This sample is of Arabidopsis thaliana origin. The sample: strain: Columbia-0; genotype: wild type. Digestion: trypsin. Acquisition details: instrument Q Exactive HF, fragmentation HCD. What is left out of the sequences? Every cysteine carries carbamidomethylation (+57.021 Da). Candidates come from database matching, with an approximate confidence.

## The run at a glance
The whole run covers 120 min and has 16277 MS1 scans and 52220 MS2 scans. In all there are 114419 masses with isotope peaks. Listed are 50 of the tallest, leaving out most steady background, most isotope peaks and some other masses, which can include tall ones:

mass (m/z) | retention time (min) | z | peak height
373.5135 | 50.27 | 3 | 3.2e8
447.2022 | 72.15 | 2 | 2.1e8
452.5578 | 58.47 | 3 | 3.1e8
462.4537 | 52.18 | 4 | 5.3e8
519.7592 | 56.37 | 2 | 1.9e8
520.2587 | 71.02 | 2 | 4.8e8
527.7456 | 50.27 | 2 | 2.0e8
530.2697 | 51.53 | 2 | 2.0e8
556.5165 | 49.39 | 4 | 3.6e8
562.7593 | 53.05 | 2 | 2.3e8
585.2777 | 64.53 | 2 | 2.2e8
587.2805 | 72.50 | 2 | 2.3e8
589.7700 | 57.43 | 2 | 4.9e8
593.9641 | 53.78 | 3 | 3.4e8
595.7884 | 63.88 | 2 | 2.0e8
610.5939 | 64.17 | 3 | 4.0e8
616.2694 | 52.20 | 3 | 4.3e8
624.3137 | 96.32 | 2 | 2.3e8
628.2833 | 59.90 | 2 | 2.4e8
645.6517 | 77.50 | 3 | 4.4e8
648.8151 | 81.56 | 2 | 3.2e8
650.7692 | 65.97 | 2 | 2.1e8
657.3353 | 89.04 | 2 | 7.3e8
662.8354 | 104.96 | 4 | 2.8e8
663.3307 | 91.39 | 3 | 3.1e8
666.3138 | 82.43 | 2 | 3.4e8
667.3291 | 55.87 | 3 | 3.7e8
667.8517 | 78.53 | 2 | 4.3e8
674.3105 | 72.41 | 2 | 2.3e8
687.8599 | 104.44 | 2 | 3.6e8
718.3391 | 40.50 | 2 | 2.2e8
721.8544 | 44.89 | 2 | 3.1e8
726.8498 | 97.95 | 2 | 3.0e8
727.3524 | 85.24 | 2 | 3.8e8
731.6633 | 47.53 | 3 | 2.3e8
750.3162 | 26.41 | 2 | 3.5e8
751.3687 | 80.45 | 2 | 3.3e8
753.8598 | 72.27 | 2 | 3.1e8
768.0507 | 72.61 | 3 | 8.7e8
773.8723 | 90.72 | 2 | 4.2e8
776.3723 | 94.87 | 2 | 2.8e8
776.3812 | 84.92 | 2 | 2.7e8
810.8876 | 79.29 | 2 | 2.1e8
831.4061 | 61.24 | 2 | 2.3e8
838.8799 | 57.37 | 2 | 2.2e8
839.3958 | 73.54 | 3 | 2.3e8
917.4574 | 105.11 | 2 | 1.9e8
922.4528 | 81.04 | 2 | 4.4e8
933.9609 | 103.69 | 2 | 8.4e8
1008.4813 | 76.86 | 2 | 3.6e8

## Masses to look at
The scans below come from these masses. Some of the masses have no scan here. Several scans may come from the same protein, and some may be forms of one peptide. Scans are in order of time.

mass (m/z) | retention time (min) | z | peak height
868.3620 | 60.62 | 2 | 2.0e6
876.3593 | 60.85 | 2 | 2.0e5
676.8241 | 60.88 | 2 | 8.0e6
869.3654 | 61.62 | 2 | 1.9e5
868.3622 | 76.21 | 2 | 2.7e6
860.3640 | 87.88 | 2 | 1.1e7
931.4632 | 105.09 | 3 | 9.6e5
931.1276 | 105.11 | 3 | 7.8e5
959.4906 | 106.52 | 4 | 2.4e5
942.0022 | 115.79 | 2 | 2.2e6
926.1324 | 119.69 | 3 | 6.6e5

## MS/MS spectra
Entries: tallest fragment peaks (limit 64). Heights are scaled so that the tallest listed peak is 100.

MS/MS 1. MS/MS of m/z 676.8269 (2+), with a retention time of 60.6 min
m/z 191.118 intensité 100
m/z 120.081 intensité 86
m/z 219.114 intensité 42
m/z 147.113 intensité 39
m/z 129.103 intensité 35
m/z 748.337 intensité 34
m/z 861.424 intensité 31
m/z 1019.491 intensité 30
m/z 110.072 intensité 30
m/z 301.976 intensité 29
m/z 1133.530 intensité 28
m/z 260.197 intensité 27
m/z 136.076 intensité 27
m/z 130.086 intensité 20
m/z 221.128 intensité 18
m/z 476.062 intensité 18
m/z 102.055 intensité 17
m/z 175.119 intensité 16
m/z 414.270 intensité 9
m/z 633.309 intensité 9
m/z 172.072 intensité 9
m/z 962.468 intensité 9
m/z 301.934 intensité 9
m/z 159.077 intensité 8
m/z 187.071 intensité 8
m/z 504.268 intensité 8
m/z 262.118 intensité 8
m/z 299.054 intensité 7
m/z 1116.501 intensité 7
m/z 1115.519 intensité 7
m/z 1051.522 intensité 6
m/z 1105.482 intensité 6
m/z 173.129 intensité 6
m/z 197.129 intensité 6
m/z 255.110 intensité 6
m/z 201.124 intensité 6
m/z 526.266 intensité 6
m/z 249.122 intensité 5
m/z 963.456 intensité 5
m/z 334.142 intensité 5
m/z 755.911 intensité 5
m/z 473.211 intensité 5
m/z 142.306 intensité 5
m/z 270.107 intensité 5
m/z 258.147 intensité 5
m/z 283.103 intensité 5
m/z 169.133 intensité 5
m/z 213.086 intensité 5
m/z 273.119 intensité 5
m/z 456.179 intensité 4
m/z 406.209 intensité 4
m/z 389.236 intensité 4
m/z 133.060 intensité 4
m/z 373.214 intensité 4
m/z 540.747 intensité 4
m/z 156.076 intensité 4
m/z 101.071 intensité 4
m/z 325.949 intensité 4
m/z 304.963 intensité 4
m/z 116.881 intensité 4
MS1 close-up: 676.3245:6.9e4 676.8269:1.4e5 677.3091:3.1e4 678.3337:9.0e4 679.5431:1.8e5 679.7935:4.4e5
ID: AFNGTIDEDEIK with an M+1 precursor [99%]
From: Fimbrin-5 (FIM5, Q9FKI0)
Interpreted peaks:
imm(E): 102.055
imm(F): 120.081
y1-H2O: 129.103
y1-NH3: 130.086
y1: 147.113
internal GT: 159.077
internal NG: 172.072
a2: 191.118
b2: 219.114
internal NGT-H2O: 255.110
y2: 260.197
internal FN: 262.118
internal NGT: 273.119
y3: 389.236
b5-H2O: 473.211
y4: 504.268
y5: 633.309
y6: 748.337
y7: 861.424
y8: 962.468
y9: 1019.491
y10-H2O: 1115.519
y10-NH3: 1116.501
y10: 1133.530

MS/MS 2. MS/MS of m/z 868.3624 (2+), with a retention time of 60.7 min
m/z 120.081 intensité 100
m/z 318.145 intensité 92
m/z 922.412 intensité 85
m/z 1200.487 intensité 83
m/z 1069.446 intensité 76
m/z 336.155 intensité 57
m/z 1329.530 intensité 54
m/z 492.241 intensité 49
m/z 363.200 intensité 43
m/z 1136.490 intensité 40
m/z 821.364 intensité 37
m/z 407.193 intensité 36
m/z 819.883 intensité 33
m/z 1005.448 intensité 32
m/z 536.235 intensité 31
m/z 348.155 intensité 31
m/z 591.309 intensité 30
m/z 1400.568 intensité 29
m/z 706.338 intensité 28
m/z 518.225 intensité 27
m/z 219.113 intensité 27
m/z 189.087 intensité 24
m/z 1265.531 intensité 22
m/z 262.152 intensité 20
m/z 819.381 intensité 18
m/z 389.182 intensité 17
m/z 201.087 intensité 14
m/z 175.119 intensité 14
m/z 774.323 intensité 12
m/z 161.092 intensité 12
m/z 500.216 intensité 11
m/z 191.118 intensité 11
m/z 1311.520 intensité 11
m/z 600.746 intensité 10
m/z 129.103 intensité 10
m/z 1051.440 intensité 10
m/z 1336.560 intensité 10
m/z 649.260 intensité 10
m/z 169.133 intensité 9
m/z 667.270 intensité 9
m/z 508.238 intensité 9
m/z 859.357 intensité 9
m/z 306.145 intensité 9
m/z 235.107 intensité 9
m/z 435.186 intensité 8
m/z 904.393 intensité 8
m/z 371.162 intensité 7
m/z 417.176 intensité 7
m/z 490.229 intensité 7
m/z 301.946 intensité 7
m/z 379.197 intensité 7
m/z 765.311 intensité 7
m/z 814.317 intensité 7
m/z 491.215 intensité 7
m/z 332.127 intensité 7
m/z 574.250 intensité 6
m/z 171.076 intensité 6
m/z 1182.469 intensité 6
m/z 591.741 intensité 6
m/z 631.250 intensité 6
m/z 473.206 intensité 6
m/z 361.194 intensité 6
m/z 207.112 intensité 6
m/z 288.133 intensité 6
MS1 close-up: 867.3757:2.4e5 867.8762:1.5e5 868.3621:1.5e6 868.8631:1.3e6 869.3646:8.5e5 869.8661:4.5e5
ID: TSFAEMM[Oxidation]TDDVETSR [99%]
From: Fimbrin-5 (FIM5, Q9FKI0)
Interpreted peaks:
imm(F): 120.081
a2: 161.092
b2-H2O: 171.076
y1: 175.119
b2: 189.087
internal FA-CO: 191.118
internal AE: 201.087
internal SF-CO: 207.112
internal FA: 219.113
internal SF: 235.107
y2: 262.152
internal SFA-H2O: 288.133
internal SFA: 306.145
b3-H2O: 318.145
internal AEM: 332.127
b3: 336.155
internal FAE: 348.155
y3: 363.200
a4: 379.197
b4-H2O: 389.182
b4: 407.193
internal SFAE: 435.186
y4: 492.241
a5: 508.238
b5-H2O: 518.225
b5: 536.235
y5: 591.309
y10-H2O(2+): 591.741
y10(2+): 600.746
b6-H2O: 649.260
b6: 667.270
y6: 706.338
y13-H2O(2+): 765.311
y13(2+): 774.323
b7: 814.317
y7: 821.364
p-H2O(2+): 859.357
y8-H2O: 904.393
y8: 922.412
y9-CH4SO: 1005.448
y9-H2O: 1051.440
y9: 1069.446
y10-CH4SO: 1136.490
y10-H2O: 1182.469
y10: 1200.487
y11-CH4SO: 1265.531
y11-H2O: 1311.520
y11: 1329.530
y12-CH4SO: 1336.560
y12: 1400.568

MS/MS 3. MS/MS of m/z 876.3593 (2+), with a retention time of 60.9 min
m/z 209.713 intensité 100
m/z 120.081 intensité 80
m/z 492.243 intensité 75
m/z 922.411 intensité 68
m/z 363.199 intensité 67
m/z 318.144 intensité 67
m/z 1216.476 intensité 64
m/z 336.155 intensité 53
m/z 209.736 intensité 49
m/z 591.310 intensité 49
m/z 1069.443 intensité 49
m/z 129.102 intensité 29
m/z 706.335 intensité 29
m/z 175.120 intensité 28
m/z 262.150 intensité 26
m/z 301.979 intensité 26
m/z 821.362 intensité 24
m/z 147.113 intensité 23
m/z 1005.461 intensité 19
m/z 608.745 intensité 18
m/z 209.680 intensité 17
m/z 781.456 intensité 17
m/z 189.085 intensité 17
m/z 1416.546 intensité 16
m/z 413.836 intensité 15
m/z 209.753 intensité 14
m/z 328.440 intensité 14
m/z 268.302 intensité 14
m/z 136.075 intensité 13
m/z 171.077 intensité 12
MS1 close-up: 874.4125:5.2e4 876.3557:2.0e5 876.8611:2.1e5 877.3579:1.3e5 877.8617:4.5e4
Against scan 2, the neutral mass is about 15.99 Da heavier. Recurring here: that scan's y2, y3, y4, y5, y6, y7, y8 and y9. Shifted by that mass, divided by the ion's charge: scan 2's y10 to 1216.476, y10(2+) to 608.745, y12 to 1416.546.
ID: TSFAEM[Oxidation]M[Oxidation]TDDVETSR [99%]
From: Fimbrin-5 (FIM5, Q9FKI0)
Interpreted peaks:
imm(F): 120.081
b2-H2O: 171.077
y1: 175.120
b2: 189.085
y2: 262.150
b3-H2O: 318.144
b3: 336.155
y3: 363.199
y4: 492.243
y5: 591.310
y10(2+): 608.745
y6: 706.335
y7: 821.362
y8: 922.411
y9: 1069.443
y10: 1216.476
y12: 1416.546

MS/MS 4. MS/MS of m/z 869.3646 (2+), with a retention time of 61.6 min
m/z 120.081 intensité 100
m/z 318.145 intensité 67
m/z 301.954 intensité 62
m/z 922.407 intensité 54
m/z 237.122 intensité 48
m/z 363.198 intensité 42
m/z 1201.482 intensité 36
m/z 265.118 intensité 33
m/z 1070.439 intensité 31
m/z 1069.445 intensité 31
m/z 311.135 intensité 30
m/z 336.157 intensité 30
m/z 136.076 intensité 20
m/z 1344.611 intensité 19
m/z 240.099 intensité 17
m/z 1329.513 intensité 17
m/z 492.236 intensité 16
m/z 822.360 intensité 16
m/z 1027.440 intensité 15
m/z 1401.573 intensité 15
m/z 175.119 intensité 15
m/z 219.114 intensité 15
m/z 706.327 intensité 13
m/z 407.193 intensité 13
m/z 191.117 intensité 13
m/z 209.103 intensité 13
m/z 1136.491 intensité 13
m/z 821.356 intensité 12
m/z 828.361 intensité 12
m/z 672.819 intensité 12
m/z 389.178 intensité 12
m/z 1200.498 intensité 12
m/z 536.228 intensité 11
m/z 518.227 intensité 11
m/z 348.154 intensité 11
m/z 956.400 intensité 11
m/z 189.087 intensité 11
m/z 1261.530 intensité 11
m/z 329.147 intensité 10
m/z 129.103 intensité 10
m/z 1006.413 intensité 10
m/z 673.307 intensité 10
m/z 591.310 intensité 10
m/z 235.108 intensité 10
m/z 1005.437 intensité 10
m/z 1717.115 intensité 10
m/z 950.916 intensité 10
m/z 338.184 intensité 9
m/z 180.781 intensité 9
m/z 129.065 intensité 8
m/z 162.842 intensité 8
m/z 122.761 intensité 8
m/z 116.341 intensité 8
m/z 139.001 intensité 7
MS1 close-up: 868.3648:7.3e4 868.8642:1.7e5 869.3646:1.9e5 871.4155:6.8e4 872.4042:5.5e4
ID: TSFAEMM[Oxidation]TDDVETSR with an M+2 precursor [98%]
From: Fimbrin-5 (FIM5, Q9FKI0)
Interpreted peaks:
imm(F): 120.081
y1: 175.119
b2: 189.087
internal FA-CO: 191.117
internal FA: 219.114
internal SF: 235.108
b3-H2O: 318.145
b3: 336.157
internal FAE: 348.154
y3: 363.198
b4-H2O: 389.178
b4: 407.193
y4: 492.236
b5-H2O: 518.227
b5: 536.228
y5: 591.310
y6: 706.327
y7: 821.356
y7 iso1: 822.360
y8: 922.407
y9: 1069.445
y9 iso1: 1070.439
y10-CH4SO: 1136.491
y10: 1200.498
y11: 1329.513

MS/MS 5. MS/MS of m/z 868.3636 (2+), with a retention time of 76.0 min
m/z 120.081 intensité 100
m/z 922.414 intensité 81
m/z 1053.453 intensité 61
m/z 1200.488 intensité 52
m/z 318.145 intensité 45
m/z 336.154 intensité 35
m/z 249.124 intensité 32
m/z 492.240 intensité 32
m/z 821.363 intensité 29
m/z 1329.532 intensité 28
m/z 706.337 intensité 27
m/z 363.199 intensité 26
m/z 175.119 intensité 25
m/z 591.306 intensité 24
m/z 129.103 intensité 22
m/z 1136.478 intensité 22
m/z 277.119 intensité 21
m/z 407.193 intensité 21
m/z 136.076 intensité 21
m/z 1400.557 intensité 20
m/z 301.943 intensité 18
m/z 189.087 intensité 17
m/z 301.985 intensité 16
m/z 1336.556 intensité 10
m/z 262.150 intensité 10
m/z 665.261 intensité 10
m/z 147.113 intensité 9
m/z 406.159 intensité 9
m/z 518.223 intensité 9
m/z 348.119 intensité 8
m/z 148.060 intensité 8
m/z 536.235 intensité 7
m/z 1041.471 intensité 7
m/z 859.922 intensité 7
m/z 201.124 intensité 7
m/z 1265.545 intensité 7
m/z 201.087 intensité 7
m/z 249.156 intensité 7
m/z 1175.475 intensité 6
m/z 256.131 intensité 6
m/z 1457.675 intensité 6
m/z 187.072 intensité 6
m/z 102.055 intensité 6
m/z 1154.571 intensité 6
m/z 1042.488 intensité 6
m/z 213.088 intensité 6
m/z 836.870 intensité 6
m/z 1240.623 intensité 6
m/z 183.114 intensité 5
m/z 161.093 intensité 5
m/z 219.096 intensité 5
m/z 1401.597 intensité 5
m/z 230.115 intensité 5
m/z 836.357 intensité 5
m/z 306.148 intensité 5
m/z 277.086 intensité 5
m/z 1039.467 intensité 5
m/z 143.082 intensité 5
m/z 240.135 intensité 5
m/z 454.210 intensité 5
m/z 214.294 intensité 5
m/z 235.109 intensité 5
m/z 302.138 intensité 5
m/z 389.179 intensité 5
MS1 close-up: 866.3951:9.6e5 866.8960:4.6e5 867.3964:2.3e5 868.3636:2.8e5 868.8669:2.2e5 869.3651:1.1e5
Same precursor as scan 2, but 15 min later. A modification may sit on another residue here, which would move the fragments between the two sites. Recurring here: scan 2's y4, y5, y6, y7, y8, y10, y11 and y12.
ID: TSFAEM[Oxidation]MTDDVETSR [98%]
From: Fimbrin-5 (FIM5, Q9FKI0)
Interpreted peaks:
imm(E): 102.055
imm(F): 120.081
a2: 161.093
y1: 175.119
b2: 189.087
internal AE: 201.087
internal SF: 235.109
y2: 262.150
internal EM[Oxidation]: 277.086
internal SFA: 306.148
b3-H2O: 318.145
b3: 336.154
internal AEM[Oxidation]: 348.119
y3: 363.199
b4-H2O: 389.179
b4: 407.193
y4: 492.240
b5-H2O: 518.223
b5: 536.235
y5: 591.306
y11(2+): 665.261
y6: 706.337
y7: 821.363
p-CH4SO(2+): 836.357
y8: 922.414
y9: 1053.453
y10: 1200.488
y11: 1329.532
y12: 1400.557

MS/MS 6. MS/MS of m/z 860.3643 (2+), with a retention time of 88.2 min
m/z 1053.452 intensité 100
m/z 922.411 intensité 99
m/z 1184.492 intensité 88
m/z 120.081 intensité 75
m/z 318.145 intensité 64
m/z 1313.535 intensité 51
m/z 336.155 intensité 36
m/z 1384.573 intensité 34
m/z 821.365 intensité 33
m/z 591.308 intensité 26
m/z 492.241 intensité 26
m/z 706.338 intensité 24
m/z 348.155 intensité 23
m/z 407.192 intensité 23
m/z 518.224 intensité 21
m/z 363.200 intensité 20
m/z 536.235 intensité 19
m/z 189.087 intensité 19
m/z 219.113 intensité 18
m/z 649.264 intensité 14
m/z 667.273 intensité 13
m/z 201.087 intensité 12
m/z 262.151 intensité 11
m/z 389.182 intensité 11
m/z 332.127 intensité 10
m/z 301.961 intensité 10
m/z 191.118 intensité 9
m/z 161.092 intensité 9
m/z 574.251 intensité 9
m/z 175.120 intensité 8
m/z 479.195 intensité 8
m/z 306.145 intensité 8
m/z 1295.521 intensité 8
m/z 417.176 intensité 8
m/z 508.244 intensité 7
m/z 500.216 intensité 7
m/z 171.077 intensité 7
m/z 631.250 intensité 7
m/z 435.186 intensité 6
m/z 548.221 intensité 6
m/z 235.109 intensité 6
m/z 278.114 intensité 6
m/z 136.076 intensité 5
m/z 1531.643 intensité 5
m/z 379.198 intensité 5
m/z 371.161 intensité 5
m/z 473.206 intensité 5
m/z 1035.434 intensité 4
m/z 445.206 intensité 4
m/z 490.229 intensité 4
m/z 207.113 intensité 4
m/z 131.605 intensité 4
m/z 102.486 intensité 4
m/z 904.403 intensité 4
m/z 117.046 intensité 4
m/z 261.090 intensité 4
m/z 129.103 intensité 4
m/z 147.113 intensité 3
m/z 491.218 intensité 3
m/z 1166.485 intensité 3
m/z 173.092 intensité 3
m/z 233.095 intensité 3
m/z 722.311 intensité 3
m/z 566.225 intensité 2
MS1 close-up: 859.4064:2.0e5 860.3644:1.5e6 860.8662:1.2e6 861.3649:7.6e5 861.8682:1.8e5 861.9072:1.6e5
Against scan 2, this peptide measures about 16.00 Da lighter. Shared peaks include that scan's y1, y2, y3, y4, y5, y6, y7 and y8. Shifted by that mass: that scan's y9 to 1053.452, y10 to 1184.492, y11 to 1313.535, y12 to 1384.573.
ID: TSFAEMMTDDVETSR [99%]
From: Fimbrin-5 (FIM5, Q9FKI0)
Interpreted peaks:
imm(F): 120.081
a2: 161.092
b2-H2O: 171.077
internal AE-CO: 173.092
y1: 175.120
b2: 189.087
internal FA-CO: 191.118
internal AE: 201.087
internal SF-CO: 207.113
internal FA: 219.113
internal MT: 233.095
internal SF: 235.109
internal EM: 261.090
y2: 262.151
internal SFA: 306.145
b3-H2O: 318.145
internal AEM: 332.127
b3: 336.155
internal FAE: 348.155
y3: 363.200
a4: 379.198
b4-H2O: 389.182
b4: 407.192
internal SFAE: 435.186
internal FAEM: 479.195
y4: 492.241
a5: 508.244
b5-H2O: 518.224
b5: 536.235
y5: 591.308
b6-H2O: 649.264
b6: 667.273
y6: 706.338
y7: 821.365
y8-H2O: 904.403
y8: 922.411
y9-H2O: 1035.434
y9: 1053.452
y10-H2O: 1166.485
y10: 1184.492
y11-H2O: 1295.521
y11: 1313.535
y12: 1384.573
y13: 1531.643

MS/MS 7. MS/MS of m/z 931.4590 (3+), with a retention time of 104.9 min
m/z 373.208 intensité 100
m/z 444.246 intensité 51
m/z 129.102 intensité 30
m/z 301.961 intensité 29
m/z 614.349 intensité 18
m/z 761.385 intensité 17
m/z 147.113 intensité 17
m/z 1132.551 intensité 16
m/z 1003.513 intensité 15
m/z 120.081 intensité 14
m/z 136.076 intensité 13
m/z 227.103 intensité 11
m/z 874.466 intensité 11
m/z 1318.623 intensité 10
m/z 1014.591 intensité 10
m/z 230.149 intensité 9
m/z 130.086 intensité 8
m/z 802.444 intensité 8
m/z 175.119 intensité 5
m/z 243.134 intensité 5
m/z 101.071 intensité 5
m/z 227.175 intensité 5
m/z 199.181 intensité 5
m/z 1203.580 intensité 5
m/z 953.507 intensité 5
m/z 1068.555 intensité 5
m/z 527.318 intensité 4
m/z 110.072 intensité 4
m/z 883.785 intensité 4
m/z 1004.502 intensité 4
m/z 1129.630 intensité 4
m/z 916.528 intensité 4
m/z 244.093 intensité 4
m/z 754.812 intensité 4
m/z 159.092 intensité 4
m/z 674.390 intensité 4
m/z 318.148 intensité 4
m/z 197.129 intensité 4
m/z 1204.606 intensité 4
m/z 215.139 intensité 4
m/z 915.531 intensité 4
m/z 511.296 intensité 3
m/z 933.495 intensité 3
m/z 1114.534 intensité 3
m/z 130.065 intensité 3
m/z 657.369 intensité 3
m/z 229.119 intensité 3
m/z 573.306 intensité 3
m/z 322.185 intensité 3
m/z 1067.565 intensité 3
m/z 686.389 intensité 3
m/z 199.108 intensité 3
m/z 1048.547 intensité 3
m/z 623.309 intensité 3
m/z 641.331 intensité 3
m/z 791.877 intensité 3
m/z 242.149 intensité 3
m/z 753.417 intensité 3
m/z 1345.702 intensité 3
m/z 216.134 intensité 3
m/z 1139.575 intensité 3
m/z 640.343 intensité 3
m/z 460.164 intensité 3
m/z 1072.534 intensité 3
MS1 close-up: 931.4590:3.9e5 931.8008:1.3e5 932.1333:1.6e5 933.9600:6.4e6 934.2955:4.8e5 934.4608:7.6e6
ID: KTPSLFQLVDDTQDAEELM[Oxidation]GLAPEK with an M+1 precursor [80%]; alternatively KTPSLFQLVDDTQ[Deamidated]DAEELM[Oxidation]GLAPEK [20%]
Either deamidation, or the instrument picked a heavier isotope.
From: Fimbrin-5 (FIM5, Q9FKI0)
Interpreted peaks (first sequence):
imm(Q): 101.071
imm(F): 120.081
y1-H2O: 129.102
y1-NH3: 130.086
y1: 147.113
b4-NH3(2+): 199.108
internal EL-CO: 215.139
internal PE: 227.103
b2: 230.149
internal QL: 242.149
internal EL: 243.134
internal QD: 244.093
internal LM[Oxidation]G: 318.148
y3: 373.208
y4: 444.246
internal DDTQ: 460.164
b5: 527.318
internal PSLFQ: 573.306
y6: 614.349
b6-NH3: 657.369
b6: 674.390
internal PSLFQL: 686.389
y7: 761.385
b7: 802.444
y8: 874.466
b8: 915.531
b8 iso1: 916.528
y9: 1003.513
b9: 1014.591
y10-CH4SO: 1068.555
y10-H2O: 1114.534
b10: 1129.630
y10: 1132.551
y11: 1203.580
y12: 1318.623
b12: 1345.702

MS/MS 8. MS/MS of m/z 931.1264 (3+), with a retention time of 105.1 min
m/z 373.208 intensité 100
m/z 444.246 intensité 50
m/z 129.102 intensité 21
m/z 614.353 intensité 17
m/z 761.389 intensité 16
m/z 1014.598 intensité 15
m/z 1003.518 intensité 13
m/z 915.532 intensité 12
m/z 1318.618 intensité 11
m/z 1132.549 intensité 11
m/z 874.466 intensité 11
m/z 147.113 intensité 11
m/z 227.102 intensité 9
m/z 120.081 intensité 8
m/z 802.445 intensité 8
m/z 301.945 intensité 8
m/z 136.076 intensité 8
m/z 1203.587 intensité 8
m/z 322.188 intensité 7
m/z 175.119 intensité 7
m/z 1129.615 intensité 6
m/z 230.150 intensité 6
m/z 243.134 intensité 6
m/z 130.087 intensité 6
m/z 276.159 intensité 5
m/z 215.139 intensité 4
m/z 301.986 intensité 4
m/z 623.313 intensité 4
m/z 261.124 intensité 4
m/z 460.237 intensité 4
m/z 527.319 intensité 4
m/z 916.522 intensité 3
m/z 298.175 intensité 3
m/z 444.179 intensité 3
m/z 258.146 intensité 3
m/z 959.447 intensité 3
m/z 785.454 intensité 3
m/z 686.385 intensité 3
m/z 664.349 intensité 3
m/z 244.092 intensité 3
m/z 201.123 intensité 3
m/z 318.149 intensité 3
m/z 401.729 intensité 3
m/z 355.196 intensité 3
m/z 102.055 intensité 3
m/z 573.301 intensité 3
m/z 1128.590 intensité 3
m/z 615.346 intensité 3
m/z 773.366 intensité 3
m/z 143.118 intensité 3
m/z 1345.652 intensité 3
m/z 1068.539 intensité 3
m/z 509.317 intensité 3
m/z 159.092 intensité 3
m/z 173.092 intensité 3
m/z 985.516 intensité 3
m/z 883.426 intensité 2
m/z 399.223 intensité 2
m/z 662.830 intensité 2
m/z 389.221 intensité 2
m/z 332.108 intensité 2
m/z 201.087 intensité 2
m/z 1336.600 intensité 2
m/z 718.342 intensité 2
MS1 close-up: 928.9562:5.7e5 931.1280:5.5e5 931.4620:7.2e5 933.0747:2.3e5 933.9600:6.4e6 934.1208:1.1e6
ID: KTPSLFQLVDDTQDAEELM[Oxidation]GLAPEK [99%]
From: Fimbrin-5 (FIM5, Q9FKI0)
Interpreted peaks:
imm(E): 102.055
imm(F): 120.081
y1-H2O: 129.102
y1-NH3: 130.087
y1: 147.113
internal AE-CO: 173.092
internal AE: 201.087
internal SL: 201.123
internal EL-CO: 215.139
internal PE: 227.102
b2: 230.150
internal EL: 243.134
internal QD: 244.092
y2-H2O: 258.146
y2: 276.159
internal PSL: 298.175
internal LM[Oxidation]G: 318.149
internal DDT: 332.108
y3-H2O: 355.196
y3: 373.208
internal LFQ: 389.221
internal TPSL: 399.223
b7(2+): 401.729
y4: 444.246
b5-H2O: 509.317
b5: 527.319
internal PSLFQ: 573.301
y6: 614.353
b12-H2O(2+): 664.349
internal PSLFQL: 686.385
y7: 761.389
b7: 802.445
y8: 874.466
b8: 915.532
b17(2+): 959.447
y9-H2O: 985.516
y9: 1003.518
b9: 1014.598
b10: 1129.615
y10: 1132.549
y11: 1203.587
y12: 1318.618

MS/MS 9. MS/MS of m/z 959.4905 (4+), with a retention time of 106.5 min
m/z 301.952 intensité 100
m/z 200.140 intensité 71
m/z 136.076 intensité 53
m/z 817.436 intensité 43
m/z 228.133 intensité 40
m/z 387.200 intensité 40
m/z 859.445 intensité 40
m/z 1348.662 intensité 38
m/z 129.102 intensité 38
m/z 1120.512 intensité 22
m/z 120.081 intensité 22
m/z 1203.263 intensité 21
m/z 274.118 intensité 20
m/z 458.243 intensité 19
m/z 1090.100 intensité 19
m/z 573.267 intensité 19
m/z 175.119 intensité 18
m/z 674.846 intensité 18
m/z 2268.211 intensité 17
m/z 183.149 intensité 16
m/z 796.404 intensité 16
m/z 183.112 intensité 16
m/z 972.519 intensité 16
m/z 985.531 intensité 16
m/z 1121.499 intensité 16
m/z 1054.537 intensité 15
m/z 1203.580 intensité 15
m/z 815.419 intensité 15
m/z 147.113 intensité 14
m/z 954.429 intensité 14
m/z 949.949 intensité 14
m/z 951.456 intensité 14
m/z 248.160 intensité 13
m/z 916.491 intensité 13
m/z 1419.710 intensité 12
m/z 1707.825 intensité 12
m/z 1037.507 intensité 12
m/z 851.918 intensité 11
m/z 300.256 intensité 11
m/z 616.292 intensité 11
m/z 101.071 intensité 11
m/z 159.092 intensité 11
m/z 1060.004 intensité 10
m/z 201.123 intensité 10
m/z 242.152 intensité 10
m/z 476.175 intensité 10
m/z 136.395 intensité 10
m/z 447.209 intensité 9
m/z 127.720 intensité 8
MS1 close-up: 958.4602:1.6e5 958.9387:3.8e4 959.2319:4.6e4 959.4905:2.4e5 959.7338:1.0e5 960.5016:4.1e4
ID: QVTNFSSDLKDGEAYAYLLNALAPEHSTHVALETK with an M+2 precursor [55%]
From: Fimbrin-5 (FIM5, Q9FKI0), if the peptide is right
Interpreted peaks:
a1: 101.071
imm(F): 120.081
y1-H2O: 129.102
imm(Y): 136.076
y1: 147.113
a2: 200.140
b2: 228.133
y2: 248.160
b5-NH3: 573.267
y12(2+): 674.846
y16(2+): 859.445
y18(2+): 972.519
y9: 985.531
y12: 1348.662
y13: 1419.710

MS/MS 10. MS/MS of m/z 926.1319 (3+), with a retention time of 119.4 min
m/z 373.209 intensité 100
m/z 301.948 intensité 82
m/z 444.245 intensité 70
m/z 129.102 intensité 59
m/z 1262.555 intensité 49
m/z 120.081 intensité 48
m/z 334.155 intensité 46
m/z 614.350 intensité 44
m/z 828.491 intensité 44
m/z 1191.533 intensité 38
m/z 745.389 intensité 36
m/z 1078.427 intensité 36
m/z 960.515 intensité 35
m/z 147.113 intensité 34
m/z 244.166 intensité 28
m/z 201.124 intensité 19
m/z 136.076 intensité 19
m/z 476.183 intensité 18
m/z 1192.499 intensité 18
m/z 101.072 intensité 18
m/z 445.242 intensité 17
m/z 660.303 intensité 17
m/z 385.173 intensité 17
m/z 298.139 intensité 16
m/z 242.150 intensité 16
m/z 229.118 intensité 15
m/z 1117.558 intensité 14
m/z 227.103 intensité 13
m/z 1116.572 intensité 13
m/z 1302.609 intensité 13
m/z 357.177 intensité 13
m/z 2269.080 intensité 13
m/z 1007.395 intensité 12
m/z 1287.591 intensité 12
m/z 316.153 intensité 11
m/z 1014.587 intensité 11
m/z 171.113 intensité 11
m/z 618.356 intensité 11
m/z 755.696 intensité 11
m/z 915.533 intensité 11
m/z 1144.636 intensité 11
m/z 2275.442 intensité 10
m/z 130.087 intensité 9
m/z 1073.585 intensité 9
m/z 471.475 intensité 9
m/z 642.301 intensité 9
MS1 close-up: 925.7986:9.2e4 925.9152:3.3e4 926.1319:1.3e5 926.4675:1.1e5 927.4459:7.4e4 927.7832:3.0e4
ID: KTPSLFQLVDDTQDAEELMGLAPEK with an M+1 precursor [90%]
From: Fimbrin-5 (FIM5, Q9FKI0)
Interpreted peaks:
imm(Q): 101.072
imm(F): 120.081
y1-H2O: 129.102
y1-NH3: 130.087
y1: 147.113
internal GLA: 242.150
internal APE: 298.139
y3: 373.209
y4: 444.245
internal PSLF: 445.242
y6: 614.350
y7: 745.389
b8: 915.533
b9: 1014.587
y10: 1116.572
y12: 1302.609

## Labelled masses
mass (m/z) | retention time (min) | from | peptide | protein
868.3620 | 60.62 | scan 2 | TSFAEMM[Oxidation]TDDVETSR | FIM5
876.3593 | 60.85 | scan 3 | TSFAEM[Oxidation]M[Oxidation]TDDVETSR | FIM5
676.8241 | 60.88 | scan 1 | AFNGTIDEDEIK with an M+1 precursor | FIM5
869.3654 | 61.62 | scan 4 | TSFAEMM[Oxidation]TDDVETSR with an M+2 precursor | FIM5
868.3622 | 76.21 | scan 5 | TSFAEM[Oxidation]MTDDVETSR | FIM5
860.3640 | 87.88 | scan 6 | TSFAEMMTDDVETSR | FIM5
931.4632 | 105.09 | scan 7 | KTPSLFQLVDDTQDAEELM[Oxidation]GLAPEK with an M+1 precursor (uncertain) | FIM5
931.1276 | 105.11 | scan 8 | KTPSLFQLVDDTQDAEELM[Oxidation]GLAPEK | FIM5
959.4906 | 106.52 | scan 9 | QVTNFSSDLKDGEAYAYLLNALAPEHSTHVALETK with an M+2 precursor (uncertain) | FIM5, if the peptide is right
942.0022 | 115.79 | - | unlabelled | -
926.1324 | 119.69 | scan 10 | KTPSLFQLVDDTQDAEELMGLAPEK with an M+1 precursor | FIM5

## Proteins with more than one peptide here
- Scans 1, 2, 3, 4, 5, 6, 7, 8 and 10: 3 peptides of Fimbrin-5 (FIM5, Q9FKI0). These scans cover residues 54-65, 247-271 and 379-393 of its 687 residues. Scan 9 may belong here too.